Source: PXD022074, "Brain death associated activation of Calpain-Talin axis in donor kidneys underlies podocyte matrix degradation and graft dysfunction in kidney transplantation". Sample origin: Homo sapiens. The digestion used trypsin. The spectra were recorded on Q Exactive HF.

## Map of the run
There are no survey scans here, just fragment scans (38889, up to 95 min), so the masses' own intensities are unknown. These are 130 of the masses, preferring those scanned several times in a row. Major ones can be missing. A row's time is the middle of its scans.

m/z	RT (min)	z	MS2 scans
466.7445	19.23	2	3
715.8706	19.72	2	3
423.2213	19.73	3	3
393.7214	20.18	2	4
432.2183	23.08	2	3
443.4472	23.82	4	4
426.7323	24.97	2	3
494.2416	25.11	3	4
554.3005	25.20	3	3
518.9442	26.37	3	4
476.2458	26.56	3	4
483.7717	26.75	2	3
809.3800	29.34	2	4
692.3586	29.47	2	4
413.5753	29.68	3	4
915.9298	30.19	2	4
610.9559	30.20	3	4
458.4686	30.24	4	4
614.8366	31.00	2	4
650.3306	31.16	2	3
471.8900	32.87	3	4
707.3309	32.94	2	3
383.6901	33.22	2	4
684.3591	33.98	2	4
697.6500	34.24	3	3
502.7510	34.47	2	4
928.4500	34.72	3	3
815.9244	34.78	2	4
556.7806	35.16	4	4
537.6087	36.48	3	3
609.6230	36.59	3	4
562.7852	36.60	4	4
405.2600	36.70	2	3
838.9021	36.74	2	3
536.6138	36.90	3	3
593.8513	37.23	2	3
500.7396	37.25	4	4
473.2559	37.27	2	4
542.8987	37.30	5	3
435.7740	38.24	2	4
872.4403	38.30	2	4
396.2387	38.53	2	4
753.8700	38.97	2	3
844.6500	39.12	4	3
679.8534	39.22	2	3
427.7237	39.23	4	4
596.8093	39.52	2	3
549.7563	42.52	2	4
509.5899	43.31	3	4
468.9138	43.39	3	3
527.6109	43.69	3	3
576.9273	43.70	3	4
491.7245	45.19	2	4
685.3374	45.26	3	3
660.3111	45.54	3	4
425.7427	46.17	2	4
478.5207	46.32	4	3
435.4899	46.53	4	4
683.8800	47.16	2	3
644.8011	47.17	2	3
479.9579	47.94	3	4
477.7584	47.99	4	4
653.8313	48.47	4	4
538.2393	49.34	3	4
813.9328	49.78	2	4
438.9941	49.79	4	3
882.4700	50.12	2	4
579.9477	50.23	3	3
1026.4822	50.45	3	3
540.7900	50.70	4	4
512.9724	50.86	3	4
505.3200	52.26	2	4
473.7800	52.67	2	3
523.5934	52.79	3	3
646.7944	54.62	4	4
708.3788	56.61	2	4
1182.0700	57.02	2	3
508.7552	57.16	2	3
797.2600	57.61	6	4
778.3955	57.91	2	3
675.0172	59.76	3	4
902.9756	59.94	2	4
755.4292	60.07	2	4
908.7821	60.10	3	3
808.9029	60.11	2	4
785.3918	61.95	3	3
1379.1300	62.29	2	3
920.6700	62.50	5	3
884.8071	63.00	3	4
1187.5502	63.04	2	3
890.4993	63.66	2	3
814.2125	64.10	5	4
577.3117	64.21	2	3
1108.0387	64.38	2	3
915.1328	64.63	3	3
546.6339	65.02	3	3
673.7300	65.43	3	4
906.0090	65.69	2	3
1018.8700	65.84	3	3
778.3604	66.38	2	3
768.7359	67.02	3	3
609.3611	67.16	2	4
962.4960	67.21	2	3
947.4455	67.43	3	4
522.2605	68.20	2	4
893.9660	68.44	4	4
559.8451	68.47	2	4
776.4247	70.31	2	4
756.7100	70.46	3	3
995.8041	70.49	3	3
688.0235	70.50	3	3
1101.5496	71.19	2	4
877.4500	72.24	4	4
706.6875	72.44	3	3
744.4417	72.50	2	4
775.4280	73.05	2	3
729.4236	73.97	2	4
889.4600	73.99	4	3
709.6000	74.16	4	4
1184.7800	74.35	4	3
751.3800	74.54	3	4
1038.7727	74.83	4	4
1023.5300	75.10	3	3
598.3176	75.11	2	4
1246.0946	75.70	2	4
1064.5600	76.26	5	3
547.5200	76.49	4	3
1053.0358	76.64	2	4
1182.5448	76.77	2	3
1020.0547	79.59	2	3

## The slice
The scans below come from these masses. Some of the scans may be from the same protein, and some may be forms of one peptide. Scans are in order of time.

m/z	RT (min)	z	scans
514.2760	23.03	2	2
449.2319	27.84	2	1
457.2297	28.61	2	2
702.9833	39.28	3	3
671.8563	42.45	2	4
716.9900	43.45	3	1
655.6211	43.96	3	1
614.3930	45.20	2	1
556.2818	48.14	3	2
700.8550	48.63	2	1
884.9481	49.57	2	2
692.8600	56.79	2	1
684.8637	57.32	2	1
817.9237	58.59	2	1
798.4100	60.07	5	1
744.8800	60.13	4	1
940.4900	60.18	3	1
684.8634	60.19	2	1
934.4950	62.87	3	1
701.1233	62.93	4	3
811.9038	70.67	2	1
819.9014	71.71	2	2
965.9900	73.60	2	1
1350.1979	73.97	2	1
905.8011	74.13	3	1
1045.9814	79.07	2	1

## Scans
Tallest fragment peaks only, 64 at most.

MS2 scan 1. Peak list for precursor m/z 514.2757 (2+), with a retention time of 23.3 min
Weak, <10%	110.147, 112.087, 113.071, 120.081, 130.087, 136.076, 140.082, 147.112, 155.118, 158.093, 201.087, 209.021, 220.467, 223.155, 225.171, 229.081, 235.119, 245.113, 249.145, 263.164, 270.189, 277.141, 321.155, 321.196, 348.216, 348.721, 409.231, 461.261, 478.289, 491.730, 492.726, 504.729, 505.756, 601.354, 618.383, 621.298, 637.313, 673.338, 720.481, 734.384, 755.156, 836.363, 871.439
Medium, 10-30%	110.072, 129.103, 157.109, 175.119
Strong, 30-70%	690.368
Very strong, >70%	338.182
Assignment: RHLAPDYR (firm)
Peak labels: 175.119 (y1); 338.182 (y2); 621.298 (y5); 734.384 (y6); 871.439 (y7); 478.289 (b4); 690.368 (b6); 157.109 (y1-H2O); 158.093 (y1-NH3); 321.155 (y2-NH3); 277.141 (b2-NH3); 461.261 (b4-NH3); 673.338 (b6-NH3); 110.072 (imm. H); 112.087 (imm. R-NH3); 136.076 (imm. Y)

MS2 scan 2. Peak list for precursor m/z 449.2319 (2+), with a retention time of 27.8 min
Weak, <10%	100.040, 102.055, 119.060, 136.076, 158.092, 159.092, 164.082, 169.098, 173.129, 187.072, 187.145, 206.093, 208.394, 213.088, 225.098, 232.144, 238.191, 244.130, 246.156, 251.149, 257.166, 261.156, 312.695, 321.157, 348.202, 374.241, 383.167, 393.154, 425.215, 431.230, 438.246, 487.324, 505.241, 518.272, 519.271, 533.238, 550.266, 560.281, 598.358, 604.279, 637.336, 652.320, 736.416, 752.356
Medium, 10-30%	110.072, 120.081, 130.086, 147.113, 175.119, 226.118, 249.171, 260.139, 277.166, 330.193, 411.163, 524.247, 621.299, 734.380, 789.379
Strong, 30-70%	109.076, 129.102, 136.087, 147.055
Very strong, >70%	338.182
Against scan 1, the neutral mass is about 130.09 Da lighter. Recurring here: scan 1's y1, y2, y5 and y6. Shifted by that mass: scan 1's b4 to 348.202 (b3 here), b6 to 560.281 (b5 here).
Assignment: [Delta:H(2)C(2)]-HLAPDYR (fair)
Peak labels: 175.119 (y1); 338.182 (y2); 550.266 (y4); 621.299 (y5); 734.380 (y6); 164.082 (b1); 277.166 (b2); 348.202 (b3); 560.281 (b5); 158.092 (y1-NH3); 321.157 (y2-NH3); 533.238 (y4-NH3); 604.279 (y5-NH3); 330.193 (b3-H2O); 136.087 (a1); 249.171 (a2); 169.098 (int(AP)); 213.088 (int(PD)); 110.072 (imm. H); 136.076 (imm. Y)

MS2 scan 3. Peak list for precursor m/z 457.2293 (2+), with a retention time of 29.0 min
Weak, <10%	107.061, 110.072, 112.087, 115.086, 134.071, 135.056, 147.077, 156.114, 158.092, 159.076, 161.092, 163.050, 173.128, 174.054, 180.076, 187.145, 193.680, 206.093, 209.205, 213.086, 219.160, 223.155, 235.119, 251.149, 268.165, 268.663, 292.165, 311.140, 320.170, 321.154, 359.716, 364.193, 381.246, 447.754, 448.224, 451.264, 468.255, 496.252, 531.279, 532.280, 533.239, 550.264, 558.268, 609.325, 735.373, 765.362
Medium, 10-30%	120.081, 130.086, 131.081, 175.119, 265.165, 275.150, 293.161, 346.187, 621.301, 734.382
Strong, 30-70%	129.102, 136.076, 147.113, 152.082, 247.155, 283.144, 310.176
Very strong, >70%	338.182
Relative to scan 1, this peptide measures about 114.09 Da lighter. Recurring here: that scan's y1, y2, y5 and y6. Shifted by that mass: scan 1's b4 to 364.193 (b3 here).
Assignment: [Acetyl]-HLAPDYR (good)
Peak labels: 175.119 (y1); 338.182 (y2); 550.264 (y4); 621.301 (y5); 734.382 (y6); 180.076 (b1); 293.161 (b2); 364.193 (b3); 158.092 (y1-NH3); 320.170 (y2-H2O); 321.154 (y2-NH3); 533.239 (y4-NH3); 275.150 (b2-H2O); 346.187 (b3-H2O); 558.268 (b5-H2O); 152.082 (a1); 265.165 (a2); 448.224 (prec-H2O++); 213.086 (int(PD)); 110.072 (imm. H); 112.087 (imm. R-NH3); 136.076 (imm. Y)

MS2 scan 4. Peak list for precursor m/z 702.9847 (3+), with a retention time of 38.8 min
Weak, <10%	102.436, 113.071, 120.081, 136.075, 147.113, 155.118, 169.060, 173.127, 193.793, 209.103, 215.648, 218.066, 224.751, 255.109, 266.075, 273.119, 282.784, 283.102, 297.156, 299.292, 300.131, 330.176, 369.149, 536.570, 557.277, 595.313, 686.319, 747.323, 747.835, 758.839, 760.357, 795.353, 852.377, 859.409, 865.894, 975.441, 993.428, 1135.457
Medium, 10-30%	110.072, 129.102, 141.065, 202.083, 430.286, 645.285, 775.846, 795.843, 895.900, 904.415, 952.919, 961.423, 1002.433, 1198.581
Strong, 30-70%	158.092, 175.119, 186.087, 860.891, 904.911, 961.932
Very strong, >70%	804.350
Assignment: NANSLGGGFHC[Carbamidomethyl]WTC[Carbamidomethyl]DVRR (firm)
Peak labels: 175.119 (y1); 430.286 (y3); 215.648 (y3++); 645.285 (y9++); 747.323 (y11++); 775.846 (y12++); 804.350 (y13++); 860.891 (y14++); 904.415 (y15++); 961.423 (y16++); 186.087 (b2); 300.131 (b3); 557.277 (b6); 975.441 (y7-NH3); 1135.457 (y8-NH3); 795.353 (y13-H2O++); 795.843 (y13-NH3++); 852.377 (y14-NH3++); 895.900 (y15-NH3++); 952.919 (y16-NH3++); 169.060 (b2-NH3); 283.102 (b3-NH3); 369.149 (b4-H2O); 158.092 (a2); 202.083 (int(NS)); 255.109 (int(ANS-H2O)); 273.119 (int(ANS)); 110.072 (imm. H); 120.081 (imm. F); 904.911 (y15++ M+1); 961.932 (y16++ M+1)

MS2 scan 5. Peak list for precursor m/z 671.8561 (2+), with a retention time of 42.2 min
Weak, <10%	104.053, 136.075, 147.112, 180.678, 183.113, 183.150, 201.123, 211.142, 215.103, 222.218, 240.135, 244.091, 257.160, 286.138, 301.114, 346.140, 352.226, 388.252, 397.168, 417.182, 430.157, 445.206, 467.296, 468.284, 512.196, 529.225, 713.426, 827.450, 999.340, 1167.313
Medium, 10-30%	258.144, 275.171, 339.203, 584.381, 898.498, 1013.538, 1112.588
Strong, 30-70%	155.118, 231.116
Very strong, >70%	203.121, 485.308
Assignment: VMVDANEVPIQK (firm)
Peak labels: 147.112 (y1); 275.171 (y2); 388.252 (y3); 485.308 (y4); 584.381 (y5); 713.426 (y6); 827.450 (y7); 898.498 (y8); 1013.538 (y9); 1112.588 (y10); 231.116 (b2); 445.206 (b4); 257.160 (y2-H2O); 258.144 (y2-NH3); 467.296 (y4-H2O); 468.284 (y4-NH3); 203.121 (a2); 183.150 (int(PI-CO)); 211.142 (int(PI)); 215.103 (int(VD)); 244.091 (int(NE)); 286.138 (int(VDA)); 301.114 (int(DAN)); 339.203 (int(PIQ)); 346.140 (int(MVD)); 417.182 (int(MVDA)); 430.157 (int(DANE)); 104.053 (imm. M)

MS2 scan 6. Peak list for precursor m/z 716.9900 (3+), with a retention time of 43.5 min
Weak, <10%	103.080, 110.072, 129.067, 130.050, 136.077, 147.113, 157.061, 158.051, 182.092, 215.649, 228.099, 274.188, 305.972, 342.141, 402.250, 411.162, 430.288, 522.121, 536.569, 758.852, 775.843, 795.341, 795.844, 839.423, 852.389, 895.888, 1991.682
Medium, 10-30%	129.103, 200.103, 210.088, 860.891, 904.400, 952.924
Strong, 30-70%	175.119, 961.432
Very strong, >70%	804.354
Assignment: [Acetyl]-NANSLGGGFHC[Carbamidomethyl]WTC[Carbamidomethyl]DVRR (tentative)
Peak labels: 175.119 (y1); 430.288 (y3); 215.649 (y3++); 775.843 (y12++); 804.354 (y13++); 860.891 (y14++); 904.400 (y15++); 961.432 (y16++); 157.061 (b1); 228.099 (b2); 342.141 (b3); 795.341 (y13-H2O++); 795.844 (y13-NH3++); 852.389 (y14-NH3++); 895.888 (y15-NH3++); 952.924 (y16-NH3++); 210.088 (b2-H2O); 411.162 (b4-H2O); 129.067 (a1); 200.103 (a2); 110.072 (imm. H)

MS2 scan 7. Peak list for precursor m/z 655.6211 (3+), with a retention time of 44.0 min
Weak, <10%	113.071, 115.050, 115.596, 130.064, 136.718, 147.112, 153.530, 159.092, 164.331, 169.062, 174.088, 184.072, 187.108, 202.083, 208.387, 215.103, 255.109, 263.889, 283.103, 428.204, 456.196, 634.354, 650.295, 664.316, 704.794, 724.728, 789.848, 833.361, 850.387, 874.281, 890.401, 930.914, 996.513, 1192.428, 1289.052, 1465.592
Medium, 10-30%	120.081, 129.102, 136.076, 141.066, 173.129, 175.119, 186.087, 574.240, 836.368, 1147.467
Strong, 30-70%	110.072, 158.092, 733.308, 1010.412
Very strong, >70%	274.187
Relative to scan 4, this peptide measures about 142.09 Da lighter. Recurring here: that scan's b2 and y1. Moved by the same mass, divided by the ion's charge: that scan's y9++ to 574.240 (y8++ here), y12++ to 704.794 (y11++ here), y13++ to 733.308 (y12++ here), y14++ to 789.848 (y13++ here), y15++ to 833.361 (y14++ here).
Assignment: NANSLGGGFHC[Propionamide]WTC[Carbamidomethyl]DVR (good)
Peak labels: 175.119 (y1); 274.187 (y2); 650.295 (y5); 836.368 (y6); 1010.412 (y7); 1147.467 (y8); 574.240 (y8++); 704.794 (y11++); 1465.592 (y12); 733.308 (y12++); 789.848 (y13++); 833.361 (y14++); 890.401 (y15++); 186.087 (b2); 169.062 (b2-NH3); 283.103 (b3-NH3); 158.092 (a2); 115.050 (int(GG)); 174.088 (int(NS-CO)); 184.072 (int(NS-H2O)); 187.108 (int(DV-CO)); 202.083 (int(NS)); 215.103 (int(DV)); 110.072 (imm. H); 120.081 (imm. F); 159.092 (imm. W)

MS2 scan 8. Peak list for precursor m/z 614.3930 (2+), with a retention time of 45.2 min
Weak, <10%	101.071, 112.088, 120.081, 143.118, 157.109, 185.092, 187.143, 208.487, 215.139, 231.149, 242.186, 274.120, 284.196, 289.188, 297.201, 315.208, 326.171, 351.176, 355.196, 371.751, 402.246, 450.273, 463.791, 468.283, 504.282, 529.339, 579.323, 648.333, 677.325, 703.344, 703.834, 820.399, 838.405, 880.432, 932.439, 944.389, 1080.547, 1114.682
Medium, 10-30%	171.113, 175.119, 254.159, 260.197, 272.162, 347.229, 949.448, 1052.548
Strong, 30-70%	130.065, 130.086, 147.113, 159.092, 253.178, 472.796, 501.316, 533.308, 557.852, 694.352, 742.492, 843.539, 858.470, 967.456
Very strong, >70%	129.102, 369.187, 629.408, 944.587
Assignment: LGITTIKVNIR (firm)
Peak labels: 175.119 (y1); 402.246 (y3); 501.316 (y4); 629.408 (y5); 315.208 (y5++); 742.492 (y6); 371.751 (y6++); 843.539 (y7); 944.587 (y8); 472.796 (y8++); 529.339 (y9++); 1114.682 (y10); 557.852 (y10++); 171.113 (b2); 284.196 (b3); 157.109 (y1-H2O); 463.791 (y8-H2O++); 468.283 (b5-H2O); 143.118 (a2); 272.162 (int(GIT)); 112.088 (imm. R-NH3)
Another precursor seems to contribute: RPDPIDWSLK, charge 2, m/z 613.83; its peaks: 147.113 (y1); 254.159 (b2); 260.197 (y2); 347.229 (y3); 369.187 (b3); 533.308 (y4); 579.323 (b5); 648.333 (y5); 694.352 (b6); 858.470 (y7); 880.432 (b7); 967.456 (b8); 1080.547 (b9)

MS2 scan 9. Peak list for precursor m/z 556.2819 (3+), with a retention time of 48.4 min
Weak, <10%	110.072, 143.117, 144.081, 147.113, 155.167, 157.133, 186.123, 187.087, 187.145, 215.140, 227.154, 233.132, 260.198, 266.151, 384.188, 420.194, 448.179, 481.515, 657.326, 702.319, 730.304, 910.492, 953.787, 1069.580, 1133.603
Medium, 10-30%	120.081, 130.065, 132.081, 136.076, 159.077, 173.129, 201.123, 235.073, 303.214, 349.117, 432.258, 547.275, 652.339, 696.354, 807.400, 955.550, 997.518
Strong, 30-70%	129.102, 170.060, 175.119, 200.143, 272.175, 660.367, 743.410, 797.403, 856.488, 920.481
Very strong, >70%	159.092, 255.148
Assignment: WLSM[Oxidation]NVLM[Oxidation]LDEKR (firm)
Peak labels: 175.119 (y1); 303.214 (y2); 432.258 (y3); 547.275 (y4); 660.367 (y5); 807.400 (y6); 920.481 (y7); 1133.603 (y9); 856.488 (y7-CH4SO); 955.550 (y8-CH4SO); 272.175 (a2); 349.117 (int(SM[Oxidation]N)); 159.092 (imm. W)
Another precursor seems to contribute: LSITGTYDLK, charge 2, m/z 555.81; its peaks: 147.113 (y1); 201.123 (b2); 260.198 (y2); 696.354 (y6); 797.403 (y7); 910.492 (y8); 997.518 (y9)

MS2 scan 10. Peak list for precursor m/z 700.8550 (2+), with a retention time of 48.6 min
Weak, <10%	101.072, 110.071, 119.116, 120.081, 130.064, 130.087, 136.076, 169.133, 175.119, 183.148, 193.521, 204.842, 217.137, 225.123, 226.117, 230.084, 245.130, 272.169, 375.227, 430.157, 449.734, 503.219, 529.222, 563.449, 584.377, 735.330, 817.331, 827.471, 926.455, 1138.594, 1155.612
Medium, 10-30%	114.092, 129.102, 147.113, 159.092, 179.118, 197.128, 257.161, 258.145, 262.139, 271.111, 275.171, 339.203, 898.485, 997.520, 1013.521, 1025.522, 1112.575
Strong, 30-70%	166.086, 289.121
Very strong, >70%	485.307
Relative to scan 5, this peptide measures about 58.00 Da heavier. Shared peaks include scan 5's y1, y2, y4, y5, y8, y9 and y10. Moved by the same mass: that scan's b2 to 289.121.
Assignment: [Acetyl]-VM[Oxidation]VDANEVPIQK (good)
Peak labels: 147.113 (y1); 275.171 (y2); 485.307 (y4); 584.377 (y5); 827.471 (y7); 898.485 (y8); 1013.521 (y9); 1112.575 (y10); 289.121 (b2); 503.219 (b4); 817.331 (b7); 129.102 (y1-H2O); 130.087 (y1-NH3); 257.161 (y2-H2O); 258.145 (y2-NH3); 225.123 (b2-CH4SO); 271.111 (b2-H2O); 114.092 (a1); 169.133 (int(VP-CO)); 197.128 (int(VP)); 339.203 (int(PIQ)); 430.157 (int(DANE)); 101.072 (imm. Q)

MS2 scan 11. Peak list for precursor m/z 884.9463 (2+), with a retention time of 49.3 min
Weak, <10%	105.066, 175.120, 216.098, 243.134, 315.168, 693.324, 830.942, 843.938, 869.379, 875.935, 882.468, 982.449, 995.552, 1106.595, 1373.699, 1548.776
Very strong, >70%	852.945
Assignment: SQVTNYLGIEWM[Oxidation]RR (good)
Peak labels: 175.120 (y1); 216.098 (b2); 315.168 (b3); 693.324 (b6); 852.945 (prec-CH4SO++); 875.935 (prec-H2O++)

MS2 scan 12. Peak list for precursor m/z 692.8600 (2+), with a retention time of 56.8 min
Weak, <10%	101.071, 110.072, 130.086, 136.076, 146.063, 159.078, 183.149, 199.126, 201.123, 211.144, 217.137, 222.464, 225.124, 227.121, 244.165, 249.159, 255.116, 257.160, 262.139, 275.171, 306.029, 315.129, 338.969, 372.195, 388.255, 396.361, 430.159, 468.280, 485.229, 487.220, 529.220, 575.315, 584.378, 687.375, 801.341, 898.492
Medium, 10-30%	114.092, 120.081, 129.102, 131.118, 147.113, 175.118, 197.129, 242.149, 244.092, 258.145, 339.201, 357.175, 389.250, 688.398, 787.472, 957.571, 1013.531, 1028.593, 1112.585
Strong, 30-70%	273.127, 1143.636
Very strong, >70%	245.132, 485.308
Against scan 10, this peptide measures about 15.99 Da lighter. Recurring here: that scan's y1, y2, y4, y5, y8, y9 and y10. Shifted by that mass: scan 10's b2 to 273.127, b4 to 487.220, b7 to 801.341.
Assignment: [Acetyl]-VMVDANEVPIQK (good)
Peak labels: 147.113 (y1); 275.171 (y2); 388.255 (y3); 485.308 (y4); 584.378 (y5); 898.492 (y8); 1013.531 (y9); 1112.585 (y10); 273.127 (b2); 372.195 (b3); 487.220 (b4); 801.341 (b7); 129.102 (y1-H2O); 130.086 (y1-NH3); 257.160 (y2-H2O); 258.145 (y2-NH3); 468.280 (y4-NH3); 255.116 (b2-H2O); 114.092 (a1); 245.132 (a2); 183.149 (int(PI-CO)); 197.129 (int(VP)); 211.144 (int(PI)); 242.149 (int(IQ)); 244.092 (int(NE)); 315.129 (int(ANE)); 339.201 (int(PIQ)); 430.159 (int(DANE)); 101.071 (imm. Q)

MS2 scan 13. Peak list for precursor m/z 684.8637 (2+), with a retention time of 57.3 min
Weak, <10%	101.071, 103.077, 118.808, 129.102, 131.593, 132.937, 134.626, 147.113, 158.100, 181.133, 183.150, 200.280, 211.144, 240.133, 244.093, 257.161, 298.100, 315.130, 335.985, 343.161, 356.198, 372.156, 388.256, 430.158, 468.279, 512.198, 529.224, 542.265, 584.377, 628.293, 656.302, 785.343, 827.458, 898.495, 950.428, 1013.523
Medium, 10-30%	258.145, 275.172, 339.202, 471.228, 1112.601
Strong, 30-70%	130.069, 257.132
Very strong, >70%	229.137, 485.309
Compared with scan 5, the neutral mass is about 26.02 Da heavier. Shared peaks include that scan's y2, y3, y4, y5, y7, y8, y9 and y10. Shifted by that mass: scan 5's b2 to 257.132, b4 to 471.228.
Assignment: [Delta:H(2)C(2)]-VMVDANEVPIQK (good)
Peak labels: 147.113 (y1); 275.172 (y2); 388.256 (y3); 485.309 (y4); 584.377 (y5); 827.458 (y7); 898.495 (y8); 1013.523 (y9); 1112.601 (y10); 257.132 (b2); 356.198 (b3); 471.228 (b4); 542.265 (b5); 656.302 (b6); 785.343 (b7); 129.102 (y1-H2O); 257.161 (y2-H2O); 258.145 (y2-NH3); 468.279 (y4-NH3); 229.137 (a2); 183.150 (int(PI-CO)); 211.144 (int(PI)); 244.093 (int(NE)); 315.130 (int(ANE)); 339.202 (int(PIQ)); 343.161 (int(NEV)); 430.158 (int(DANE)); 101.071 (imm. Q)

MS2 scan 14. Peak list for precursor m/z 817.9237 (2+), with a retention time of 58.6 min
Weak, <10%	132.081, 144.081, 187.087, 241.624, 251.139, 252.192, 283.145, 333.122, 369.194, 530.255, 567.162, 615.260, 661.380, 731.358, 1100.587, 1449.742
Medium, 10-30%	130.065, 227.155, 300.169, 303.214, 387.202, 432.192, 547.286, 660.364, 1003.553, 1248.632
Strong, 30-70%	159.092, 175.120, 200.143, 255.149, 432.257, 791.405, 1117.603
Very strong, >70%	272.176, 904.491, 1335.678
Compared with scan 9, the neutral mass is about 31.99 Da lighter. Shared peaks include that scan's y1, y2, y3, y4 and y5.
Assignment: WLSMNVLMLDEKR (firm)
Peak labels: 175.120 (y1); 303.214 (y2); 432.257 (y3); 547.286 (y4); 660.364 (y5); 791.405 (y6); 904.491 (y7); 1003.553 (y8); 1117.603 (y9); 1248.632 (y10); 1335.678 (y11); 300.169 (b2); 387.202 (b3); 731.358 (b6); 530.255 (y4-NH3); 1100.587 (y9-NH3); 369.194 (b3-H2O); 615.260 (b5-NH3); 272.176 (a2); 333.122 (int(SMN)); 432.192 (int(SMNV)); 159.092 (imm. W)

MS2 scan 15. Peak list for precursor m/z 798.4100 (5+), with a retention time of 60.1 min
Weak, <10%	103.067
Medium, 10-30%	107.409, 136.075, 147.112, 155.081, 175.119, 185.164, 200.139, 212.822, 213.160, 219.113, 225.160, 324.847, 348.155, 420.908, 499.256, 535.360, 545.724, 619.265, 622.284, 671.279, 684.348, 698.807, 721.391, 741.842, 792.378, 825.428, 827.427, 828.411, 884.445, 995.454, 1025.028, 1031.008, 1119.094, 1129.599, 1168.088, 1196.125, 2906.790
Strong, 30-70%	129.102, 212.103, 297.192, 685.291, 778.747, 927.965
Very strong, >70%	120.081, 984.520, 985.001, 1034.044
Assignment: DPNPM[Oxidation]HIDATFNIIGPGIVLSNPDRPC[Carbamidomethyl]HQIDLFKK as its M+2 isotope (good)
Peak labels: 147.112 (y1); 535.360 (y4); 721.391 (y11++); 827.427 (y13++); 884.445 (y14++); 927.965 (y15++); 984.520 (y16++); 1034.044 (y17++); 1119.094 (y19++); 778.747 (y20+++); 1196.125 (y21++); 685.291 (b12++); 741.842 (b13++); 129.102 (y1-H2O); 1025.028 (y17-H2O++); 545.724 (b10-H2O++); 619.265 (b11-H2O++); 155.081 (int(GP)); 185.164 (int(IV-CO)); 212.103 (int(PN)); 213.160 (int(IV)); 120.081 (imm. F)

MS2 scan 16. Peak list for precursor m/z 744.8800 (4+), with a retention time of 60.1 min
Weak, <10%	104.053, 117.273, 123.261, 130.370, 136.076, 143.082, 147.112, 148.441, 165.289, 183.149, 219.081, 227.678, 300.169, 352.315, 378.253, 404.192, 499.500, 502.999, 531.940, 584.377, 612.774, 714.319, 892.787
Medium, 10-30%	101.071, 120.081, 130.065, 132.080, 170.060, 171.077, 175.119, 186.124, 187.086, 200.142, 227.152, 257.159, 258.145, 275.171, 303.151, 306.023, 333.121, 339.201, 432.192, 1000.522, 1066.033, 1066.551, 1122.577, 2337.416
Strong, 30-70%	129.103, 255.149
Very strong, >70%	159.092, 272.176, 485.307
Assignment: WLSMNVLMLDEKRVM[Oxidation]VDANEVPIQK as its M+2 isotope (tentative) or WLSMN[Deamidated]VLMLDEKRVM[Oxidation]VDANEVPIQK as its M+1 isotope (tentative)
Deamidation and a 13C precursor both add about 1 Da.
Peak labels for the first candidate: 147.112 (y1); 275.171 (y2); 485.307 (y4); 584.377 (y5); 1000.522 (y17++); 1066.033 (y18++); 1122.577 (y19++); 300.169 (b2); 129.103 (y1-H2O); 257.159 (y2-H2O); 258.145 (y2-NH3); 714.319 (b6-NH3); 272.176 (a2); 219.081 (int(SM)); 333.121 (int(SMN)); 339.201 (int(PIQ)); 432.192 (int(SMNV)); 101.071 (imm. Q); 104.053 (imm. M); 159.092 (imm. W)

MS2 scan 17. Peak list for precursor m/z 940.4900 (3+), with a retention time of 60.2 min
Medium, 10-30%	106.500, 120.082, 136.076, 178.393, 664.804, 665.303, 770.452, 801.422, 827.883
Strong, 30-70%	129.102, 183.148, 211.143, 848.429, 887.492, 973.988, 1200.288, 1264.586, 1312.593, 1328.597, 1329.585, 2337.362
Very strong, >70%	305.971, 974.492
Assignment: KAGWTIITPPTPIIPDDHPLWM[Oxidation]SSK as its M+2 isotope (speculative) or KAGWTIITPPTPIIP[Oxidation]DDHPLWMSSK as its M+2 isotope (speculative) or KAGWTIITPPTPIIPDDH[Oxidation]PLWMSSK as its M+2 isotope (speculative)
Same sequence; the site is what is uncertain.
Peak labels for the first candidate: 1328.597 (y11); 664.804 (y11++); 973.988 (y17++); 770.452 (b7); 129.102 (y1-H2O); 665.303 (y11++ M+1); 974.492 (y17++ M+1)

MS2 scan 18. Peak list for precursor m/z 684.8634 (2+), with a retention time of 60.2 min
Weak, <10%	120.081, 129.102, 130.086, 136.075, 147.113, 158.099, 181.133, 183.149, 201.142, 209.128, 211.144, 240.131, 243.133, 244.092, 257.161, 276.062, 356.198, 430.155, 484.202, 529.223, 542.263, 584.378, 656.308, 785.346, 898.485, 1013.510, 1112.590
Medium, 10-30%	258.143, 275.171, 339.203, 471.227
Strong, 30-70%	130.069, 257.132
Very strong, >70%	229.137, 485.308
Same precursor as scan 13, but 3 min later. Recurring here: that scan's b5, b6, b7, y1, y2, y4, y5 and y10.
Assignment: [Delta:H(2)C(2)]-VMVDANEVPIQK (good)
Peak labels: 147.113 (y1); 275.171 (y2); 485.308 (y4); 584.378 (y5); 1112.590 (y10); 257.132 (b2); 356.198 (b3); 471.227 (b4); 542.263 (b5); 656.308 (b6); 785.346 (b7); 129.102 (y1-H2O); 130.086 (y1-NH3); 257.161 (y2-H2O); 258.143 (y2-NH3); 229.137 (a2); 183.149 (int(PI-CO)); 211.144 (int(PI)); 244.092 (int(NE)); 339.203 (int(PIQ)); 430.155 (int(DANE))

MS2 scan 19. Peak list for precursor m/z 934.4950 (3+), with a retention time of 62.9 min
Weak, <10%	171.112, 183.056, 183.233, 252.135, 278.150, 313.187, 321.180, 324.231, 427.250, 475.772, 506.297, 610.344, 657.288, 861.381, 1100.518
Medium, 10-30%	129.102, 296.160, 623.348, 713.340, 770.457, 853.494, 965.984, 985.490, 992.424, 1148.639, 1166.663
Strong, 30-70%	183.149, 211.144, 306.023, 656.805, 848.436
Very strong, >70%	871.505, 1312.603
Assignment: KAGWTIITPPTPIIPDDHPLWMSSK (good)
Peak labels: 321.180 (y3); 848.436 (y7); 985.490 (y8); 1100.518 (y9); 1312.603 (y11); 656.805 (y11++); 713.340 (y12++); 965.984 (y17++); 770.457 (b7); 871.505 (b8); 1166.663 (b11); 129.102 (y1-H2O); 853.494 (b8-H2O); 427.250 (b8-H2O++); 475.772 (b9-H2O++); 1148.639 (b11-H2O); 623.348 (b12-H2O++); 183.149 (int(PI-CO)); 211.144 (int(PI)); 278.150 (int(TPP-H2O)); 296.160 (int(TPP)); 324.231 (int(PII)); 506.297 (int(PPTPI))

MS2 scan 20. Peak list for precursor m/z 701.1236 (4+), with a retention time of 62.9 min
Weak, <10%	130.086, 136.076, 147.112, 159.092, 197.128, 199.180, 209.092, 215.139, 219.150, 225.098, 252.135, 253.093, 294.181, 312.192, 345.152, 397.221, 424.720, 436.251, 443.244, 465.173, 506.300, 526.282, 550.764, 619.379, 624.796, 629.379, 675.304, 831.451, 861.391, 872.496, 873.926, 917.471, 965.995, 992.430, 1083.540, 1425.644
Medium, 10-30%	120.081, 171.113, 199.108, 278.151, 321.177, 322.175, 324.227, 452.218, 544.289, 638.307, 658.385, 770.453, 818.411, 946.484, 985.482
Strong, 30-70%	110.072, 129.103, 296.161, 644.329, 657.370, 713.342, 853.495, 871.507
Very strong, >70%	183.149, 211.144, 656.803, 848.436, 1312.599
Same neutral mass as scan 19, at another charge and at about the same time. Shared peaks include scan 19's b8, y3, y7, y8, y11, y11++, y12++ and y17++.
Assignment: KAGWTIITPPTPIIPDDHPLWMSSK (firm)
Peak labels: 147.112 (y1); 321.177 (y3); 452.218 (y4); 638.307 (y5); 848.436 (y7); 424.720 (y7++); 985.482 (y8); 550.764 (y9++); 1312.599 (y11); 656.803 (y11++); 713.342 (y12++); 818.411 (y14++); 917.471 (y16++); 965.995 (y17++); 644.329 (y17+++); 443.244 (b4); 544.289 (b5); 657.370 (b6); 770.453 (b7); 871.507 (b8); 436.251 (b8++); 129.103 (y1-H2O); 130.086 (y1-NH3); 120.081 (b3-H2O++); 526.282 (b5-H2O); 853.495 (b8-H2O); 629.379 (a6); 171.113 (int(TP-CO)); 183.149 (int(PI-CO)); 197.128 (int(TI-H2O)); 199.108 (int(TP)); 211.144 (int(PI)); 215.139 (int(TI)); 225.098 (int(DH-CO)); 253.093 (int(DH)); 278.151 (int(TPP-H2O)); 294.181 (int(ITP-H2O)); 296.161 (int(TPP)); 312.192 (int(ITP)); 324.227 (int(PII)); 397.221 (int(PLW)); 465.173 (int(PDDH)); 506.300 (int(PPTPI)); 619.379 (int(PPTPII)); 110.072 (imm. H); 159.092 (imm. W)

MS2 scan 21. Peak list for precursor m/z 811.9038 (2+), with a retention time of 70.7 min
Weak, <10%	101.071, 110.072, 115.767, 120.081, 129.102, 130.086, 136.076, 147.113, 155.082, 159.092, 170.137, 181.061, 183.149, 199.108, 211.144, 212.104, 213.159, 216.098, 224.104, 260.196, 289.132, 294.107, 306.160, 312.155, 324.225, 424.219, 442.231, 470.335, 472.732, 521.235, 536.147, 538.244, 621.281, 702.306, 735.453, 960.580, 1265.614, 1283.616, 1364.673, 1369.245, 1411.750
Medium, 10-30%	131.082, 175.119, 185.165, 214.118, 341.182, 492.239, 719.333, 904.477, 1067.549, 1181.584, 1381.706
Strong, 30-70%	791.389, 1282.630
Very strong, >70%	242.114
Assignment: [Delta:H(2)C(2)]-SQVTNYLGIEWMR (fair)
Peak labels: 175.119 (y1); 306.160 (y2); 492.239 (y3); 621.281 (y4); 791.389 (y6); 904.477 (y7); 1067.549 (y8); 1181.584 (y9); 1282.630 (y10); 1381.706 (y11); 242.114 (b2); 341.182 (b3); 442.231 (b4); 719.333 (b6); 289.132 (y2-NH3); 1265.614 (y10-NH3); 1364.673 (y11-NH3); 224.104 (b2-H2O); 424.219 (b4-H2O); 702.306 (b6-NH3); 214.118 (a2); 216.098 (int(TN)); 101.071 (imm. Q); 136.076 (imm. Y); 159.092 (imm. W)

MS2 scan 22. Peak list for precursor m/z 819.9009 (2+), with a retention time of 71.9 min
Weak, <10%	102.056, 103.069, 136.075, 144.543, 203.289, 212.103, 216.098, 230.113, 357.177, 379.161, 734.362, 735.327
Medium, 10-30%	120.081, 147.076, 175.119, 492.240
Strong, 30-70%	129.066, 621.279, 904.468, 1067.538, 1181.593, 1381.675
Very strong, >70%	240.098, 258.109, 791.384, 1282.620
Assignment: [Acetyl]-SQVTNYLGIEWMR (good)
Peak labels: 175.119 (y1); 492.240 (y3); 621.279 (y4); 734.362 (y5); 791.384 (y6); 904.468 (y7); 1067.538 (y8); 1181.593 (y9); 1282.620 (y10); 1381.675 (y11); 258.109 (b2); 357.177 (b3); 735.327 (b6); 240.098 (b2-H2O); 102.056 (a1); 230.113 (a2); 216.098 (int(TN)); 379.161 (int(TNY)); 136.075 (imm. Y)

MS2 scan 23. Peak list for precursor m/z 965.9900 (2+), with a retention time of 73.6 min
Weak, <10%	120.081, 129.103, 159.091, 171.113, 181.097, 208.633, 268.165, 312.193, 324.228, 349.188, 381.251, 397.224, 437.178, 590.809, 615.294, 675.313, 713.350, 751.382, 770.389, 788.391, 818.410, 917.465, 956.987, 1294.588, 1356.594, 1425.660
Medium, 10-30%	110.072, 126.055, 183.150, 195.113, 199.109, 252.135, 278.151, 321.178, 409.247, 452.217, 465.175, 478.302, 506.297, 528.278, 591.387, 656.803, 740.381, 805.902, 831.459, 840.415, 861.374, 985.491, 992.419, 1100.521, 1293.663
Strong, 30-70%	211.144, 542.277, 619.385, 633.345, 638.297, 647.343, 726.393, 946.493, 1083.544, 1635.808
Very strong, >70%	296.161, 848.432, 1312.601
Compared with scan 19, the neutral mass is about 870.50 Da lighter. Recurring here: scan 19's y3, y7, y8, y9, y11, y11++ and y12++. Moved by the same mass: that scan's b11 to 296.161 (b3 here).
Assignment: PPTPIIPDDHPLWMSSK (firm)
Peak labels: 321.178 (y3); 452.217 (y4); 638.297 (y5); 751.382 (y6); 848.432 (y7); 985.491 (y8); 1100.521 (y9); 1312.601 (y11); 656.803 (y11++); 1425.660 (y12); 713.350 (y12++); 1635.808 (y14); 818.410 (y14++); 917.465 (y16++); 195.113 (b2); 296.161 (b3); 506.297 (b5); 619.385 (b6); 831.459 (b8); 946.493 (b9); 1083.544 (b10); 542.277 (b10++); 590.809 (b11++); 1293.663 (b12); 647.343 (b12++); 740.381 (b13++); 805.902 (b14++); 129.103 (y1-H2O); 1294.588 (y11-H2O); 278.151 (b3-H2O); 840.415 (b15-H2O++); 268.165 (a3); 478.302 (a5); 591.387 (a6); 956.987 (prec-H2O++); 171.113 (int(PT-CO)); 181.097 (int(PT-H2O)); 183.150 (int(PI-CO)); 199.109 (int(PT)); 211.144 (int(PI)); 312.193 (int(TPI)); 324.228 (int(PII)); 397.224 (int(PLW)); 409.247 (int(PTPI)); 465.175 (int(PDDH)); 615.294 (int(PLWMS)); 675.313 (int(PDDHPL)); 110.072 (imm. H); 159.091 (imm. W)

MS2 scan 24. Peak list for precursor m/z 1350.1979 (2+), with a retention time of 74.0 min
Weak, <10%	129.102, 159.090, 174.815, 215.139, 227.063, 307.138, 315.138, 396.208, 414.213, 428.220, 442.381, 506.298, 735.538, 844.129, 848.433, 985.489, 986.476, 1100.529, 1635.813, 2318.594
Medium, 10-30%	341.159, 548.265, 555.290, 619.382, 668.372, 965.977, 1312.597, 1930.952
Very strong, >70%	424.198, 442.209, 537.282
Assignment: [Delta:H(2)C(2)]-AGWTIITPPTPIIPDDHPLWMSSK (tentative)
Peak labels: 848.433 (y7); 985.489 (y8); 1100.529 (y9); 1312.597 (y11); 1635.813 (y14); 1930.952 (y17); 965.977 (y17++); 341.159 (b3); 442.209 (b4); 555.290 (b5); 668.372 (b6); 129.102 (y1-H2O); 424.198 (b4-H2O); 537.282 (b5-H2O); 414.213 (a4); 215.139 (int(TI)); 506.298 (int(PPTPI)); 619.382 (int(PPTPII)); 159.090 (imm. W)

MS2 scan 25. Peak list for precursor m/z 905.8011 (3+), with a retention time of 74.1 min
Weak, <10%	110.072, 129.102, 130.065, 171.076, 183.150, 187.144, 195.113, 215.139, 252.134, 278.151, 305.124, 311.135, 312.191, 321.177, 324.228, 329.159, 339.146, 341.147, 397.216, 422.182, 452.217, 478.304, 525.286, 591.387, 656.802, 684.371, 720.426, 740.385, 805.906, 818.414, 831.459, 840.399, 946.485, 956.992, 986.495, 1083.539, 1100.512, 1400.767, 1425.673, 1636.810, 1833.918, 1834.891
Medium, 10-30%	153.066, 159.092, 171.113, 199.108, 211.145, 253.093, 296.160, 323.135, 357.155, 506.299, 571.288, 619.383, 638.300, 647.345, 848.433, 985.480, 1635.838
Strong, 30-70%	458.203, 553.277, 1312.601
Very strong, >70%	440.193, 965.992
Against scan 19, this peptide measures about 86.08 Da lighter. Shared peaks include scan 19's y3, y7, y9, y11, y11++ and y17++. Shifted by that mass: that scan's b7 to 684.371 (b6 here).
Assignment: [Acetyl]-AGWTIITPPTPIIPDDHPLWMSSK (good)
Peak labels: 321.177 (y3); 452.217 (y4); 638.300 (y5); 848.433 (y7); 1100.512 (y9); 1312.601 (y11); 656.802 (y11++); 1425.673 (y12); 818.414 (y14++); 1833.918 (y16); 965.992 (y17++); 171.076 (b2); 357.155 (b3); 458.203 (b4); 571.288 (b5); 684.371 (b6); 129.102 (y1-H2O); 311.135 (y5-NH3++); 956.992 (y17-H2O++); 153.066 (b2-H2O); 339.146 (b3-H2O); 440.193 (b4-H2O); 553.277 (b5-H2O); 329.159 (a3); 171.113 (int(TP-CO)); 183.150 (int(PI-CO)); 187.144 (int(TI-CO)); 195.113 (int(PP)); 199.108 (int(TP)); 211.145 (int(PI)); 215.139 (int(TI)); 253.093 (int(DH)); 278.151 (int(TPP-H2O)); 296.160 (int(TPP)); 312.191 (int(ITP)); 324.228 (int(PII)); 506.299 (int(PPTPI)); 619.383 (int(PPTPII)); 110.072 (imm. H); 159.092 (imm. W)

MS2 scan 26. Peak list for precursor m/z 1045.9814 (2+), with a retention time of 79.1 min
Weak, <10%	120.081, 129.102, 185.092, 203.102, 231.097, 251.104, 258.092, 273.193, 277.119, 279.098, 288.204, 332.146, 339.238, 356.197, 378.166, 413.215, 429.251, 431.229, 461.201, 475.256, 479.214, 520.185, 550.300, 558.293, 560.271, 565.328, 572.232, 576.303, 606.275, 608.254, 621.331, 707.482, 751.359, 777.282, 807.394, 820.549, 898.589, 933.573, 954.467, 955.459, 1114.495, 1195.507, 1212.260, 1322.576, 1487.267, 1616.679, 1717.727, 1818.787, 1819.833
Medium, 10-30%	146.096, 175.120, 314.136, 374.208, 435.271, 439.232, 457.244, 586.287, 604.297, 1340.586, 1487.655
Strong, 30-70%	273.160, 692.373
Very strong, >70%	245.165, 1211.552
Assignment: [Delta:H(2)C(2)]-FVTTEFEPC[Carbamidomethyl]FDAADFIR (good)
Peak labels: 175.120 (y1); 288.204 (y2); 435.271 (y3); 550.300 (y4); 621.331 (y5); 692.373 (y6); 807.394 (y7); 954.467 (y8); 1114.495 (y9); 1211.552 (y10); 606.275 (y10++); 1340.586 (y11); 1487.655 (y12); 1616.679 (y13); 1717.727 (y14); 1818.787 (y15); 273.160 (b2); 374.208 (b3); 475.256 (b4); 604.297 (b5); 751.359 (b6); 1322.576 (y11-H2O); 356.197 (b3-H2O); 457.244 (b4-H2O); 586.287 (b5-H2O); 146.096 (a1); 245.165 (a2); 576.303 (a5); 185.092 (int(TT-H2O)); 203.102 (int(TT)); 231.097 (int(TE)); 258.092 (int(PC[Carbamidomethyl])); 277.119 (int(EF)); 314.136 (int(TTE-H2O)); 332.146 (int(TTE)); 378.166 (int(TEF)); 479.214 (int(TTEF)); 520.185 (int(PC[Carbamidomethyl]FD)); 120.081 (imm. F)

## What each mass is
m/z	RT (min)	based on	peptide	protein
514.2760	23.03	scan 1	RHLAPDYR	GATM
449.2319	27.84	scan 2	[Delta:H(2)C(2)]-HLAPDYR (uncertain)	GATM, if the peptide is right
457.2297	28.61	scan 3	[Acetyl]-HLAPDYR	GATM
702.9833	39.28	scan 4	NANSLGGGFHC[Carbamidomethyl]WTC[Carbamidomethyl]DVRR	GATM
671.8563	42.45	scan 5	VMVDANEVPIQK	GATM
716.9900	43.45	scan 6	[Acetyl]-NANSLGGGFHC[Carbamidomethyl]WTC[Carbamidomethyl]DVRR (only a guess)	GATM, if the peptide is right
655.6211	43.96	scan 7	NANSLGGGFHC[Propionamide]WTC[Carbamidomethyl]DVR	GATM
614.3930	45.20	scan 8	LGITTIKVNIR	GATM
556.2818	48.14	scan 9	WLSM[Oxidation]NVLM[Oxidation]LDEKR	GATM
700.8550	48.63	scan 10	[Acetyl]-VM[Oxidation]VDANEVPIQK	GATM
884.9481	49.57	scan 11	SQVTNYLGIEWM[Oxidation]RR	GATM
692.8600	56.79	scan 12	[Acetyl]-VMVDANEVPIQK	GATM
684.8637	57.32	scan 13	[Delta:H(2)C(2)]-VMVDANEVPIQK	GATM
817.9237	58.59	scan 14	WLSMNVLMLDEKR	GATM
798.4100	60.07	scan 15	DPNPM[Oxidation]HIDATFNIIGPGIVLSNPDRPC[Carbamidomethyl]HQIDLFKK as its M+2 isotope	GATM
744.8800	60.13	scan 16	WLSMNVLMLDEKRVM[Oxidation]VDANEVPIQK as its M+2 isotope (uncertain)	GATM
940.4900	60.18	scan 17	KAGWTIITPPTPIIPDDHPLWM[Oxidation]SSK as its M+2 isotope (only a guess)	GATM, if the peptide is right
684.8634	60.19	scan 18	[Delta:H(2)C(2)]-VMVDANEVPIQK	GATM
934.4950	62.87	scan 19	KAGWTIITPPTPIIPDDHPLWMSSK	GATM
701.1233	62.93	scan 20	KAGWTIITPPTPIIPDDHPLWMSSK	GATM
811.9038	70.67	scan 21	[Delta:H(2)C(2)]-SQVTNYLGIEWMR (uncertain)	GATM, if the peptide is right
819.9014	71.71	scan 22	[Acetyl]-SQVTNYLGIEWMR	GATM
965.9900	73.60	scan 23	PPTPIIPDDHPLWMSSK	GATM
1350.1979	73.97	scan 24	[Delta:H(2)C(2)]-AGWTIITPPTPIIPDDHPLWMSSK (only a guess)	GATM, if the peptide is right
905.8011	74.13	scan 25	[Acetyl]-AGWTIITPPTPIIPDDHPLWMSSK	GATM
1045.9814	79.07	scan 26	[Delta:H(2)C(2)]-FVTTEFEPC[Carbamidomethyl]FDAADFIR	GATM

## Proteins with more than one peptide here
- Scans 1, 3, 4, 5, 7, 8, 9, 10, 11, 12, 13, 14, 15, 16, 18, 19, 20, 22, 23, 25 and 26: 15 peptides of Glycine amidinotransferase, mitochondrial (GATM, P50440). These scans cover residues 244-260, 270-290, 298-381 and 386-414 of its 423 residues. Scans 2, 6, 17, 21 and 24 may belong here too.